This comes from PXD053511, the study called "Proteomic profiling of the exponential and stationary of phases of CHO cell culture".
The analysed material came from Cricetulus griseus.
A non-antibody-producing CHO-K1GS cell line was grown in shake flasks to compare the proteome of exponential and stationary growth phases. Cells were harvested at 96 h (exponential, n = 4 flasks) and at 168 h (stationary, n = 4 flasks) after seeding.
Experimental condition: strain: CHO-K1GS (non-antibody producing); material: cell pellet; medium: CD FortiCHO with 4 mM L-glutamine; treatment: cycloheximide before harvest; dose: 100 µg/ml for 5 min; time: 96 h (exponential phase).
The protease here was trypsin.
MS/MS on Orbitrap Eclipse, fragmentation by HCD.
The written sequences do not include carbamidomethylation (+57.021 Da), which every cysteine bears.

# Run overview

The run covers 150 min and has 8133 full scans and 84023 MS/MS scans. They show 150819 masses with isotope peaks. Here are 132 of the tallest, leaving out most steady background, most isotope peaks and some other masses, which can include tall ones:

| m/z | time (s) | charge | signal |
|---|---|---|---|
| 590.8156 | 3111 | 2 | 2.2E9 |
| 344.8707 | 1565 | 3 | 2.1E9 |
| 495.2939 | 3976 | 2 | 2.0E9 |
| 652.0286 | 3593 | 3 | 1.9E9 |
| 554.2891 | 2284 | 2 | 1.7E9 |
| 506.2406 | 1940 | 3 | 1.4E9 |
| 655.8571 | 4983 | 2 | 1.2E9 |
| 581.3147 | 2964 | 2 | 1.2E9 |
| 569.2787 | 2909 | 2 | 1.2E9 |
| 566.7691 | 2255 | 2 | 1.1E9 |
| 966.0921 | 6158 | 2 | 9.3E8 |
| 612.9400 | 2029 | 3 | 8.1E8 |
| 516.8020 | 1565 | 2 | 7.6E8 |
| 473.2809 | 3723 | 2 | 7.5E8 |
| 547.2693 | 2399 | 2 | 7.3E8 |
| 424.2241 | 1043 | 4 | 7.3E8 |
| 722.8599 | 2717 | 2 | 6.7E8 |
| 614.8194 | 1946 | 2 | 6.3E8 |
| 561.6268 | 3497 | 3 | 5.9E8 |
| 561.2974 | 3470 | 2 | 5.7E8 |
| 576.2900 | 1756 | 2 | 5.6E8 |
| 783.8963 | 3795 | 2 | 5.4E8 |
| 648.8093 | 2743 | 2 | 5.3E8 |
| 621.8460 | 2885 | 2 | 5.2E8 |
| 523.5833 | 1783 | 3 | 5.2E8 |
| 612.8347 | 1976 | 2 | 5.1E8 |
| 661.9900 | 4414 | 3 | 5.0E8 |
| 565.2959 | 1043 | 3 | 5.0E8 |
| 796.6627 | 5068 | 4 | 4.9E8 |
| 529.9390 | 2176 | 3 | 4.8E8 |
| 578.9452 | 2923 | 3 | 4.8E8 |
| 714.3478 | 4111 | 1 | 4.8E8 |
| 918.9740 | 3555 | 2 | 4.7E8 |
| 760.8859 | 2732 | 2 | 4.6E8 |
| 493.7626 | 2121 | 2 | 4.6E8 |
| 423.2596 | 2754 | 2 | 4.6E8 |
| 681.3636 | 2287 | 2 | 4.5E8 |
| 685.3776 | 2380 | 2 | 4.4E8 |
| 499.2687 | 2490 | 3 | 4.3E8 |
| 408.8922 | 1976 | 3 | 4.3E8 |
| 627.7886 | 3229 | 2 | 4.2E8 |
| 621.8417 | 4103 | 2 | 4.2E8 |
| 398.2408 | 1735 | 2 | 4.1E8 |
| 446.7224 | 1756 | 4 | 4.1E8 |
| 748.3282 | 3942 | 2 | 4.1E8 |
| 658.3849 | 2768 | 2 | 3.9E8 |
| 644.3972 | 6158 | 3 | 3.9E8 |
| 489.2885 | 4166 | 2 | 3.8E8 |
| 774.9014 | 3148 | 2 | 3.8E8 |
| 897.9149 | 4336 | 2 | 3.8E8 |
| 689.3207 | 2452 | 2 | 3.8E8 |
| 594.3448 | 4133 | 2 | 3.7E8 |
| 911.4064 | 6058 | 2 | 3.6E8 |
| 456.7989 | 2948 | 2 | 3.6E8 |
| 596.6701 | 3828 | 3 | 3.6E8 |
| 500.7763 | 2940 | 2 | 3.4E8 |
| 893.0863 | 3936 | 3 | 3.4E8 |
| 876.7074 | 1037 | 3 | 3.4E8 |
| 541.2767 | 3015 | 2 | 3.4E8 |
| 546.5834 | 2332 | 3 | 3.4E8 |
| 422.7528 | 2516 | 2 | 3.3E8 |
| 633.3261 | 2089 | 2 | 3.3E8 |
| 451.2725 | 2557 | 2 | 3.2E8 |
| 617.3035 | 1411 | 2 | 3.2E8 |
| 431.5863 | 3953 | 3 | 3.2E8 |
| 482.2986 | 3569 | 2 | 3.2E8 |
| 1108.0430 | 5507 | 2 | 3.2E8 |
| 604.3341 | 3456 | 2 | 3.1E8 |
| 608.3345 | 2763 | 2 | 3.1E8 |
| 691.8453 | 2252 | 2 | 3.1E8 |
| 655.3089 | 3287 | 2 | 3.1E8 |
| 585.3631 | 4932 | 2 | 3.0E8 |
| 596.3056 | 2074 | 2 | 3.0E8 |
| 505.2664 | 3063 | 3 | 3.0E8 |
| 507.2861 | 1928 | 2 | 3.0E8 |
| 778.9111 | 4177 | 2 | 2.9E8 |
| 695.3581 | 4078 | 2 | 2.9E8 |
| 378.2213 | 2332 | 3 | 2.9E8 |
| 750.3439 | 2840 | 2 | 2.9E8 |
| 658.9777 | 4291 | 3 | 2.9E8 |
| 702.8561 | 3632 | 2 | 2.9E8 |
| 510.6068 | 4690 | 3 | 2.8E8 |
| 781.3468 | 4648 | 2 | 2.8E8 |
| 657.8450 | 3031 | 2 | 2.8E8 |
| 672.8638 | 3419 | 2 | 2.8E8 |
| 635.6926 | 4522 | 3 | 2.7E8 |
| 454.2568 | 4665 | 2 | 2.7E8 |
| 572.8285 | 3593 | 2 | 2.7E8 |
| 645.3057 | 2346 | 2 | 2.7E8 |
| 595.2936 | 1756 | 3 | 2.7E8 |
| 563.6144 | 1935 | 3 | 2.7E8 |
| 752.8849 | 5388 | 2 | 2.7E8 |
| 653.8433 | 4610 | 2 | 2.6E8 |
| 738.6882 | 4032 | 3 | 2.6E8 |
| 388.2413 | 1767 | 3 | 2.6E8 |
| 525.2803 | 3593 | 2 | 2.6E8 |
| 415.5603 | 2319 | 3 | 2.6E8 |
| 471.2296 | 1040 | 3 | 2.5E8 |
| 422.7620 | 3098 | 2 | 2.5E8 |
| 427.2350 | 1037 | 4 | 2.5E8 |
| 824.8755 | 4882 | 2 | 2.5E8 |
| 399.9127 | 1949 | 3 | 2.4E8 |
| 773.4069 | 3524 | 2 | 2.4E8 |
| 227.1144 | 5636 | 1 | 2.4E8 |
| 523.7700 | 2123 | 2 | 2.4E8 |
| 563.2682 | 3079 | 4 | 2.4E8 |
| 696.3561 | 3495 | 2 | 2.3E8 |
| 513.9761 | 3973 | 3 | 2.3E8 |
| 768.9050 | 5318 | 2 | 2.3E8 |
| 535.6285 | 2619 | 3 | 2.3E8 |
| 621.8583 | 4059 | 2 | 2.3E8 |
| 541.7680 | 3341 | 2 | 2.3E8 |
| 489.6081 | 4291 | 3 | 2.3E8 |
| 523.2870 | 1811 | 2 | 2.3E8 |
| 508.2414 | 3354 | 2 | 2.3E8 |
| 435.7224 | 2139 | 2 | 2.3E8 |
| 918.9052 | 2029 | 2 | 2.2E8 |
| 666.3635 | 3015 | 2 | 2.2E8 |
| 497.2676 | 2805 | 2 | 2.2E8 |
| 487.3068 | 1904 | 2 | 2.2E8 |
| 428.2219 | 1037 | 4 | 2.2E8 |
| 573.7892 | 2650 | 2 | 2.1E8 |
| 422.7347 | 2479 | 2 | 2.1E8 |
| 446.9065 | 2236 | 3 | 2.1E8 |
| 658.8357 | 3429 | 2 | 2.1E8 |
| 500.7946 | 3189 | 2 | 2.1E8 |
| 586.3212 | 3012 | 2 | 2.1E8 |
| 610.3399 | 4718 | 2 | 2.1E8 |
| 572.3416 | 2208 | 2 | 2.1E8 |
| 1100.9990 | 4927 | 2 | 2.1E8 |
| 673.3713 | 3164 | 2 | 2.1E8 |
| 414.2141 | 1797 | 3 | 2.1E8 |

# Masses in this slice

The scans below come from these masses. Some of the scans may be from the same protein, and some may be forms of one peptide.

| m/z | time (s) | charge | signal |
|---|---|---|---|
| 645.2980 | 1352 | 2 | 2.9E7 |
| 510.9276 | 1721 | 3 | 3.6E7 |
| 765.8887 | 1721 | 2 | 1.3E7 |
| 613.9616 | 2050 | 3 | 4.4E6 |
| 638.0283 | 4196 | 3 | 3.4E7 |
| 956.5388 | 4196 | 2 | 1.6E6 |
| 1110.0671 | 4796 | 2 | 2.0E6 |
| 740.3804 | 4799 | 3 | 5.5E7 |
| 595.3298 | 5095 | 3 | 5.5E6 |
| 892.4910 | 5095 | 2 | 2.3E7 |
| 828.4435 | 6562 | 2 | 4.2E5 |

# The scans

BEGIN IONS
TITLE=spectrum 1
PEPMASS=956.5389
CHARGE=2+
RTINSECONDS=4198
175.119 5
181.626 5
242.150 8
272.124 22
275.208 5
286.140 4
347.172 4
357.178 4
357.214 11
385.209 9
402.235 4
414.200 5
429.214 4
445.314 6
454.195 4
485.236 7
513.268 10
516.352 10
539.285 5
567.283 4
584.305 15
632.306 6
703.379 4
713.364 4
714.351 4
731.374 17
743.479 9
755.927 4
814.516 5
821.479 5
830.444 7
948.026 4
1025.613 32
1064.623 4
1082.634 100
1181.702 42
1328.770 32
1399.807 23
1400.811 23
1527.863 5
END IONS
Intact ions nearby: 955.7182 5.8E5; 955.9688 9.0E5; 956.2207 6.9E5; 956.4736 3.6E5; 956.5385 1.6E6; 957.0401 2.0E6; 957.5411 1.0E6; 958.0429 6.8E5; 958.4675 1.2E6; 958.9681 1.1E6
Peak identities: 275.21 [y2] | 445.31 [y4] | 516.35 [y5] | 743.48 [y8] | 814.52 [y9] | 1025.61 [y11] | 1082.63 [y12] | 1181.70 [y13] | 1328.77 [y14] | 1399.81 [y15] | 1527.86 [y16] | 272.12 [b3] | 385.21 [b4] | 513.27 [b5] | 584.31 [b6] | 731.37 [b7] | 830.44 [b8] | 755.93 [y16-NH3²⁺] | 567.28 [b6-NH3] | 713.36 [b7-H2O] | 714.35 [b7-NH3] | 357.21 [a4] | 703.38 [a7] | 948.03 [p-NH3²⁺] | 242.15 [int. LQ] | 286.14 [int. GDL] | 347.17 [int. QAF] | 357.18 [int. DLQ] | 414.20 [int. GDLQ] | 1400.81 [y15 iso1]
Proposed peptides:
#1 VGDLQAFVGPNAGGIAGLKK - firm, 99%

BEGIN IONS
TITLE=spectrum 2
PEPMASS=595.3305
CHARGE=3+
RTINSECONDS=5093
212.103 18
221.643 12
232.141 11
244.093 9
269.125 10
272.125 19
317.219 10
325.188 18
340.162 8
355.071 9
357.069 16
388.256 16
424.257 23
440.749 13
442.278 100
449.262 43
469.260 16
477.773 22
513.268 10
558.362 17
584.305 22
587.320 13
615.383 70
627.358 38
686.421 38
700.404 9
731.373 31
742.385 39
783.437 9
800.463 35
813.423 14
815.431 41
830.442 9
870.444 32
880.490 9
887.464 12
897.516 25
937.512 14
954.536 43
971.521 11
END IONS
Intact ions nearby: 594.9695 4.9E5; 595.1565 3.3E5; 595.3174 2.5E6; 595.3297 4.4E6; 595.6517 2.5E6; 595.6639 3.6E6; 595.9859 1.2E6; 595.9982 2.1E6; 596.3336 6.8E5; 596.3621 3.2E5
Against scan 1, the neutral mass is about 128.09 Da lighter. Recurring here: scan 1's b3, b5, b6, b7 and b8. Moved by the same mass: that scan's y4 to 317.22 (y3 here), y5 to 388.26 (y4 here), y8 to 615.38 (y7 here), y9 to 686.42 (y8 here), y11 to 897.52 (y10 here).
Peak identities: 317.22 [y3] | 388.26 [y4] | 558.36 [y6] | 615.38 [y7] | 686.42 [y8] | 800.46 [y9] | 897.52 [y10] | 449.26 [y10²⁺] | 954.54 [y11] | 477.77 [y11²⁺] | 272.13 [b3] | 513.27 [b5] | 584.31 [b6] | 731.37 [b7] | 830.44 [b8] | 887.46 [b9] | 783.44 [y9-NH3] | 880.49 [y10-NH3] | 440.75 [y10-NH3²⁺] | 937.51 [y11-NH3] | 469.26 [y11-NH3²⁺] | 813.42 [b8-NH3] | 870.44 [b9-NH3] | 269.13 [int. GPN] | 340.16 [int. GPNA]
Proposed peptides:
#1 VGDLQAFVGPNAGGIAGLK - firm, 99%
Likely co-fragmented peptide: NPLVYLDVGADGQPLGR (3+, m/z 595.32): 212.10 [b2] | 232.14 [y2] | 325.19 [b3] | 424.26 [b4] | 442.28 [y4] | 587.32 [b5] | 627.36 [y6] | 700.40 [b6] | 742.39 [y7] | 815.43 [b7] | 971.52 [b9]

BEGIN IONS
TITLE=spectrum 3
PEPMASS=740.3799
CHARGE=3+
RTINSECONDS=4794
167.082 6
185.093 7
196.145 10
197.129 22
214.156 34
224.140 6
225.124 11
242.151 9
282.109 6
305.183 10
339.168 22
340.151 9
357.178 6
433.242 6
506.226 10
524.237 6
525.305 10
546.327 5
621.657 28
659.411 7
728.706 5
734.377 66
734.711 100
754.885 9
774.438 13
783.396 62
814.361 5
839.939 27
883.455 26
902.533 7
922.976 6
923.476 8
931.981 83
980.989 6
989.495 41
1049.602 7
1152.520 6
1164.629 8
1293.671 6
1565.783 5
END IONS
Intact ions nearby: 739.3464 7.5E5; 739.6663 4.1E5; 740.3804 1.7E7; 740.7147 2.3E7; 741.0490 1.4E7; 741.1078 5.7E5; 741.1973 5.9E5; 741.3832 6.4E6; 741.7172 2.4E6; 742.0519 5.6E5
Peak identities: 305.18 [y3] | 433.24 [y4] | 546.33 [y5] | 659.41 [y6] | 774.44 [y7] | 902.53 [y8] | 1049.60 [y9] | 525.31 [y9²⁺] | 1164.63 [y10] | 1293.67 [y11] | 754.89 [y13²⁺] | 1565.78 [y14] | 783.40 [y14²⁺] | 839.94 [y15²⁺] | 883.46 [y16²⁺] | 931.98 [y17²⁺] | 621.66 [y17³⁺] | 989.50 [y18²⁺] | 242.15 [b2] | 357.18 [b3] | 922.98 [y17-H2O²⁺] | 923.48 [y17-NH3²⁺] | 980.99 [y18-NH3²⁺] | 224.14 [b2-H2O] | 225.12 [b2-NH3] | 339.17 [b3-H2O] | 340.15 [b3-NH3] | 524.24 [b5-NH3] | 1152.52 [b11-H2O] | 214.16 [a2] | 734.38 [p-H2O³⁺] | 734.71 [p-NH3³⁺] | 167.08 [int. PS-H2O] | 185.09 [int. PS] | 506.23 [int. DFKD]
Proposed peptides:
#1 QIDPSLGSQEDFKDLLQSAK - firm, 99%

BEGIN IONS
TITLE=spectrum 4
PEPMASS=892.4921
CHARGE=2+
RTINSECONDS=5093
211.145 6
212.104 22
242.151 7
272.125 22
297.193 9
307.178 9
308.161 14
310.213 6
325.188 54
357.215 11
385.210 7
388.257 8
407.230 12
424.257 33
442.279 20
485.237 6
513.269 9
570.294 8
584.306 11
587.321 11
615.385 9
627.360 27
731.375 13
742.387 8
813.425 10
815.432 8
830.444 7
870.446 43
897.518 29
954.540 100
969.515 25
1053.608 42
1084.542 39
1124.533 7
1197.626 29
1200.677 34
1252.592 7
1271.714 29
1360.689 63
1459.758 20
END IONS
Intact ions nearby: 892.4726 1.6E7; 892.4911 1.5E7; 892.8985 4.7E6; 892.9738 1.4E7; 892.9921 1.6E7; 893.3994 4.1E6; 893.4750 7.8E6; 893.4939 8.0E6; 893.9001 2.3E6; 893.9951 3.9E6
The same neutral mass as scan 2, at another charge and at about the same time. The peaks in common include that scan's b5, b6, b7, b8, y4, y7, y10 and y11.
Peak identities: 388.26 [y4] | 615.39 [y7] | 897.52 [y10] | 954.54 [y11] | 1053.61 [y12] | 1200.68 [y13] | 1271.71 [y14] | 272.13 [b3] | 385.21 [b4] | 513.27 [b5] | 584.31 [b6] | 731.38 [b7] | 830.44 [b8] | 813.43 [b8-NH3] | 870.45 [b9-NH3] | 357.22 [a4] | 242.15 [int. LQ]
Proposed peptides:
#1 VGDLQAFVGPNAGGIAGLK - firm, 99%
Likely co-fragmented peptide: NPLVYLDVGADGQPLGR (2+, m/z 892.47): 212.10 [b2] | 325.19 [b3] | 424.26 [b4] | 442.28 [y4] | 587.32 [b5] | 627.36 [y6] | 742.39 [y7] | 815.43 [b7] | 969.52 [y10] | 1084.54 [y11] | 1197.63 [y12] | 1360.69 [y13] | 1459.76 [y14]

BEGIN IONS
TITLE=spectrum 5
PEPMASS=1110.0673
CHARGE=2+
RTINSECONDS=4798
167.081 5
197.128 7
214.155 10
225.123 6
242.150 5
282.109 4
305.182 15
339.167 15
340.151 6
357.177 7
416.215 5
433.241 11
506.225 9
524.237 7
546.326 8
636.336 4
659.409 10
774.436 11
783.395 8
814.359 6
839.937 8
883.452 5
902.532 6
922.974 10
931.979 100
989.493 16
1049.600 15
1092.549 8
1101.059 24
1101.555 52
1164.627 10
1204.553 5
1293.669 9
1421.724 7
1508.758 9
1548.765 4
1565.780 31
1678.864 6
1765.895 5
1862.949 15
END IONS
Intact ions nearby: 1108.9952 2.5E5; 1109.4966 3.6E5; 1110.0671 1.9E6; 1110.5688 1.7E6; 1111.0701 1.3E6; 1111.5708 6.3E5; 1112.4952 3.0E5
Same neutral mass as scan 3, in a different charge state and at about the same time. Recurring here: that scan's y10, y11, y14, y14²⁺, y15²⁺, y16²⁺, y17²⁺ and y18²⁺.
Peak identities: 305.18 [y3] | 433.24 [y4] | 546.33 [y5] | 659.41 [y6] | 774.44 [y7] | 902.53 [y8] | 1049.60 [y9] | 1164.63 [y10] | 1293.67 [y11] | 1421.72 [y12] | 1508.76 [y13] | 1565.78 [y14] | 783.40 [y14²⁺] | 1678.86 [y15] | 839.94 [y15²⁺] | 1765.90 [y16] | 883.45 [y16²⁺] | 1862.95 [y17] | 931.98 [y17²⁺] | 989.49 [y18²⁺] | 242.15 [b2] | 357.18 [b3] | 416.22 [y4-NH3] | 1548.77 [y14-NH3] | 922.97 [y17-H2O²⁺] | 225.12 [b2-NH3] | 339.17 [b3-H2O] | 340.15 [b3-NH3] | 524.24 [b5-NH3] | 636.34 [b6-H2O] | 214.16 [a2] | 1101.06 [p-H2O²⁺] | 1101.56 [p-NH3²⁺] | 506.23 [int. DFKD]
Proposed peptides:
#1 QIDPSLGSQEDFKDLLQSAK - firm, 99%

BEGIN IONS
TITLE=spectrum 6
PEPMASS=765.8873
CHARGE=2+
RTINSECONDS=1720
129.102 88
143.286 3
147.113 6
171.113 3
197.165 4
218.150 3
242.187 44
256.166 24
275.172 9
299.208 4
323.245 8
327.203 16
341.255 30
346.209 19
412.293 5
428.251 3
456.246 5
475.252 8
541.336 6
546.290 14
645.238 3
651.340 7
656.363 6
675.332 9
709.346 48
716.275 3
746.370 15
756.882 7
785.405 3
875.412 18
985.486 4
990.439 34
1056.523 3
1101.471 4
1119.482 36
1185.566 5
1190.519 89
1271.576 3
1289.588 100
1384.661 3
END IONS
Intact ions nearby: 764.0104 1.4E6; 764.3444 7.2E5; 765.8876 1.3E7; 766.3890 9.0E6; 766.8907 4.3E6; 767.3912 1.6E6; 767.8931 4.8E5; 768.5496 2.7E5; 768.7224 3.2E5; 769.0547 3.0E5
Peak identities: 147.11 [y1] | 218.15 [y2] | 275.17 [y3] | 346.21 [y4] | 475.25 [y5] | 546.29 [y6] | 675.33 [y7] | 746.37 [y8] | 875.41 [y9] | 990.44 [y10] | 1119.48 [y11] | 1190.52 [y12] | 1289.59 [y13] | 709.35 [y14²⁺] | 242.19 [b2] | 341.26 [b3] | 412.29 [b4] | 541.34 [b5] | 656.36 [b6] | 785.41 [b7] | 985.49 [b9] | 1056.52 [b10] | 1185.57 [b11] | 1384.66 [b14] | 129.10 [y1-H2O] | 1101.47 [y11-H2O] | 1271.58 [y13-H2O] | 323.25 [b3-H2O] | 756.88 [p-H2O²⁺] | 171.11 [int. VA] | 299.21 [int. KVA] | 428.25 [int. KVAE]
Proposed peptides:
#1 IKVAEDEAEAEAGAK - firm, 99%

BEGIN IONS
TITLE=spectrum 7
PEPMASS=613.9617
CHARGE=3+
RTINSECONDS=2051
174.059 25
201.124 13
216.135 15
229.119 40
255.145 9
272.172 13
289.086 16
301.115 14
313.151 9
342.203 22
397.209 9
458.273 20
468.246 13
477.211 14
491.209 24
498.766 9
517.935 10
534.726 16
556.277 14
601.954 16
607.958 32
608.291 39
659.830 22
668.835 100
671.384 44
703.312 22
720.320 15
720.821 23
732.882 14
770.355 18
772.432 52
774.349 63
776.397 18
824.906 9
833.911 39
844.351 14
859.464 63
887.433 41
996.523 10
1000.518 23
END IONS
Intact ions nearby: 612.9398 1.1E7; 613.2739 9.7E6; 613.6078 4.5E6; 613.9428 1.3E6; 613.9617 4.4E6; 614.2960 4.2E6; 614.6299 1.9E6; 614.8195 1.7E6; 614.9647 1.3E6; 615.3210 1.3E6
Peak identities: 272.17 [y2] | 458.27 [y4] | 671.38 [y7] | 772.43 [y8] | 859.46 [y9] | 996.52 [y10] | 498.77 [y10²⁺] | 668.84 [y13²⁺] | 732.88 [y14²⁺] | 776.40 [y15²⁺] | 517.94 [y15³⁺] | 833.91 [y16²⁺] | 556.28 [y16³⁺] | 174.06 [b1] | 289.09 [b2] | 844.35 [b7] | 491.21 [b8²⁺] | 534.73 [b9²⁺] | 255.15 [y2-NH3] | 659.83 [y13-H2O²⁺] | 824.91 [y16-H2O²⁺] | 607.96 [p-H2O³⁺] | 608.29 [p-NH3³⁺] | 216.14 [int. SK]
Proposed peptides:
#1 [+42.0106]-MDSKPNEHSTGGVSVPR - firm, 99%

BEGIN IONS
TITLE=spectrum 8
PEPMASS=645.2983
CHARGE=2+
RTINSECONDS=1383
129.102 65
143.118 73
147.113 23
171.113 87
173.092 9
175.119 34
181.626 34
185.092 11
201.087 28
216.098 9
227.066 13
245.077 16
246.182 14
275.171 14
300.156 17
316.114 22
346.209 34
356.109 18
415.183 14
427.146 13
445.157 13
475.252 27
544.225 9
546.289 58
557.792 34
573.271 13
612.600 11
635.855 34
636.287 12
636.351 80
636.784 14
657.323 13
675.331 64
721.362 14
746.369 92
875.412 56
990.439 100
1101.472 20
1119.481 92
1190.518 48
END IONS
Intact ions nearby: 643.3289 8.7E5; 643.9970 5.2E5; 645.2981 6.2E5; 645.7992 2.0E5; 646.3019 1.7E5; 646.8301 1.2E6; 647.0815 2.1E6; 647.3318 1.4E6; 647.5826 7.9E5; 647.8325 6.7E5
Against scan 6, this peptide measures about 241.18 Da lighter. Recurring here: scan 6's y5, y6, y7, y8, y9, y10, y11 and y12. Shifted by that mass: that scan's b4 to 171.11 (b2 here), b5 to 300.16 (b3 here), b6 to 415.18 (b4 here), b7 to 544.23 (b5 here).
Peak identities: 147.11 [y1] | 275.17 [y3] | 346.21 [y4] | 475.25 [y5] | 546.29 [y6] | 675.33 [y7] | 746.37 [y8] | 875.41 [y9] | 990.44 [y10] | 1119.48 [y11] | 1190.52 [y12] | 171.11 [b2] | 300.16 [b3] | 415.18 [b4] | 544.23 [b5] | 129.10 [y1-H2O] | 657.32 [y7-H2O] | 1101.47 [y11-H2O] | 143.12 [a2] | 636.29 [p-H2O²⁺] | 636.78 [p-NH3²⁺] | 173.09 [int. AE-CO] | 201.09 [int. AE] | 227.07 [int. ED-H2O] | 245.08 [int. ED] | 316.11 [int. AED] | 445.16 [int. AEDE]
Proposed peptides:
#1 VAEDEAEAEAGAK - firm, 99%

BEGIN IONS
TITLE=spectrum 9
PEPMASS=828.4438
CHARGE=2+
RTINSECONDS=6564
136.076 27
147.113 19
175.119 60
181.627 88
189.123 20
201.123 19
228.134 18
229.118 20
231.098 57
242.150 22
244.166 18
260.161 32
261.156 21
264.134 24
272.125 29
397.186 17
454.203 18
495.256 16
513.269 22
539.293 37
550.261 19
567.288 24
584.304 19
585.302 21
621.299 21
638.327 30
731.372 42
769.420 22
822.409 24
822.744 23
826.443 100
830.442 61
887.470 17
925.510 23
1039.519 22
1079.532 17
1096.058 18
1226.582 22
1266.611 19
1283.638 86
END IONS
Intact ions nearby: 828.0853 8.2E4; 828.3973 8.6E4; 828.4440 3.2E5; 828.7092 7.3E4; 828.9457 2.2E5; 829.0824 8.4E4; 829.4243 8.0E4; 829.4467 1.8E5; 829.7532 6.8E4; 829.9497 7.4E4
Compared with scan 4, this peptide measures about 128.10 Da lighter. The peaks in common include that scan's b3, b5, b6, b7 and b8. Shifted by that mass: scan 4's y4 to 260.16 (y3 here), y10 to 769.42 (y9 here), y11 to 826.44 (y10 here), y12 to 925.51 (y11 here).
Peak identities: 189.12 [y2] | 260.16 [y3] | 769.42 [y9] | 826.44 [y10] | 925.51 [y11] | 272.13 [b3] | 513.27 [b5] | 584.30 [b6] | 731.37 [b7] | 830.44 [b8] | 887.47 [b9] | 1283.64 [b14] | 242.15 [y3-H2O] | 495.26 [b5-H2O] | 1266.61 [b14-NH3] | 201.12 [int. DL-CO] | 228.13 [int. GGI] | 229.12 [int. DL] | 397.19 [int. PNAGG]
Proposed peptides:
#1 VGDLQAFVGPNAGGIAGL - firm, 99%

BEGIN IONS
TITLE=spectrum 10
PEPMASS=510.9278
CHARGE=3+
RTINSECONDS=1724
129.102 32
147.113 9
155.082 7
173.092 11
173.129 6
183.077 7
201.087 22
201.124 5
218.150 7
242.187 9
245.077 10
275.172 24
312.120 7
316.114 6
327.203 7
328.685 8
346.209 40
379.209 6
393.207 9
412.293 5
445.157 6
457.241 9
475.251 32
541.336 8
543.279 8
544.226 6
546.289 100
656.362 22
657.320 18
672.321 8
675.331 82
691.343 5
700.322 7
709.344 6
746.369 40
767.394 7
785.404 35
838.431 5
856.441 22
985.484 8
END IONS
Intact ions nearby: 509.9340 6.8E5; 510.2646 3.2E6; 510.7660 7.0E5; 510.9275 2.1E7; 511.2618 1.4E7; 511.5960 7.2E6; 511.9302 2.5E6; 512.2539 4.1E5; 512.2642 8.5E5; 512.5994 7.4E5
Same neutral mass as scan 6, at another charge and at about the same time. Shared peaks include that scan's y2, y3, y4, y5, y6, y7, y8 and y14²⁺.
Peak identities: 147.11 [y1] | 218.15 [y2] | 275.17 [y3] | 346.21 [y4] | 475.25 [y5] | 546.29 [y6] | 675.33 [y7] | 746.37 [y8] | 709.34 [y14²⁺] | 242.19 [b2] | 412.29 [b4] | 541.34 [b5] | 656.36 [b6] | 328.69 [b6²⁺] | 785.40 [b7] | 393.21 [b7²⁺] | 856.44 [b8] | 985.48 [b9] | 657.32 [b13²⁺] | 129.10 [y1-H2O] | 201.12 [y2-NH3] | 457.24 [y5-H2O] | 767.39 [b7-H2O] | 838.43 [b8-H2O] | 173.09 [int. AE-CO] | 183.08 [int. AE-H2O] | 201.09 [int. AE] | 245.08 [int. ED] | 316.11 [int. AED] | 445.16 [int. AEDE]
Proposed peptides:
#1 IKVAEDEAEAEAGAK - firm, 99%

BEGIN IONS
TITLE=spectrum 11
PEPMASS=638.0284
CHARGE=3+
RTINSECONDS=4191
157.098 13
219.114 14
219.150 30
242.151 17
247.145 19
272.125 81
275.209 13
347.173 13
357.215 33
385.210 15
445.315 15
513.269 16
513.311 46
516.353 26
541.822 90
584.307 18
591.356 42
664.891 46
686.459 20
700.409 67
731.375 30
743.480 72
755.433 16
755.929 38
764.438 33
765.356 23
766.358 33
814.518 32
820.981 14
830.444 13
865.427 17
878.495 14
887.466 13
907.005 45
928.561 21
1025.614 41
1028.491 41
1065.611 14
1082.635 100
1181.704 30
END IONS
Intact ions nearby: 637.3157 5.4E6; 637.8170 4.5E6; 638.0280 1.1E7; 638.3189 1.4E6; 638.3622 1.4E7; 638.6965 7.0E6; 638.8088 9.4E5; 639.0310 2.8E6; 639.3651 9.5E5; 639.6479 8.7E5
The same neutral mass as scan 1, in a different charge state and at about the same time. The peaks in common include that scan's y2, y4, y5, y8, y9, y11, y12 and y13.
Peak identities: 275.21 [y2] | 445.32 [y4] | 516.35 [y5] | 686.46 [y7] | 743.48 [y8] | 814.52 [y9] | 928.56 [y10] | 1025.61 [y11] | 513.31 [y11²⁺] | 1082.64 [y12] | 541.82 [y12²⁺] | 1181.70 [y13] | 591.36 [y13²⁺] | 664.89 [y14²⁺] | 700.41 [y15²⁺] | 764.44 [y16²⁺] | 820.98 [y17²⁺] | 878.50 [y18²⁺] | 907.01 [y19²⁺] | 157.10 [b2] | 272.13 [b3] | 385.21 [b4] | 513.27 [b5] | 584.31 [b6] | 731.38 [b7] | 830.44 [b8] | 887.47 [b9] | 1065.61 [y12-NH3] | 755.93 [y16-NH3²⁺] | 357.22 [a4] | 219.11 [int. AF] | 219.15 [int. FV-CO] | 242.15 [int. LQ] | 247.15 [int. FV] | 347.17 [int. QAF]
Proposed peptides:
#1 VGDLQAFVGPNAGGIAGLKK - firm, 99%

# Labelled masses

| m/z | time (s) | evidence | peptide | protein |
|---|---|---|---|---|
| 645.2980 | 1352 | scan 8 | VAEDEAEAEAGAK | Amino acid transporter heavy chain SLC3A2 (A0A8C2QQ95) |
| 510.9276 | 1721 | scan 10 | IKVAEDEAEAEAGAK | Amino acid transporter heavy chain SLC3A2 (A0A8C2QQ95) |
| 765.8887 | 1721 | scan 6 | IKVAEDEAEAEAGAK | Amino acid transporter heavy chain SLC3A2 (A0A8C2QQ95) |
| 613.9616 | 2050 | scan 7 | [+42.0106]-MDSKPNEHSTGGVSVPR | Amino acid transporter heavy chain SLC3A2 (A0A8C2QQ95) |
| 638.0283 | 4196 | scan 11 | VGDLQAFVGPNAGGIAGLKK | Amino acid transporter heavy chain SLC3A2 (A0A8C2QQ95) |
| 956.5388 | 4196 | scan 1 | VGDLQAFVGPNAGGIAGLKK | Amino acid transporter heavy chain SLC3A2 (A0A8C2QQ95) |
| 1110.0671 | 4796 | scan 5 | QIDPSLGSQEDFKDLLQSAK | Amino acid transporter heavy chain SLC3A2 (A0A8C2QQ95) |
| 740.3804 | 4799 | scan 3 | QIDPSLGSQEDFKDLLQSAK | Amino acid transporter heavy chain SLC3A2 (A0A8C2QQ95) |
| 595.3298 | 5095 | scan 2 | VGDLQAFVGPNAGGIAGLK | Amino acid transporter heavy chain SLC3A2 (A0A8C2QQ95) |
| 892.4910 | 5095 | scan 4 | VGDLQAFVGPNAGGIAGLK | Amino acid transporter heavy chain SLC3A2 (A0A8C2QQ95) |
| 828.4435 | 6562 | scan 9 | VGDLQAFVGPNAGGIAGL | Amino acid transporter heavy chain SLC3A2 (A0A8C2QQ95) |

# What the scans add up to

- Scans 1, 2, 3, 4, 5, 6, 7, 8, 9, 10 and 11: 7 peptides of Amino acid transporter heavy chain SLC3A2 (A0A8C2QQ95). These scans cover residues 1-17, 80-94, 161-180 and 213-232 of its 572 residues.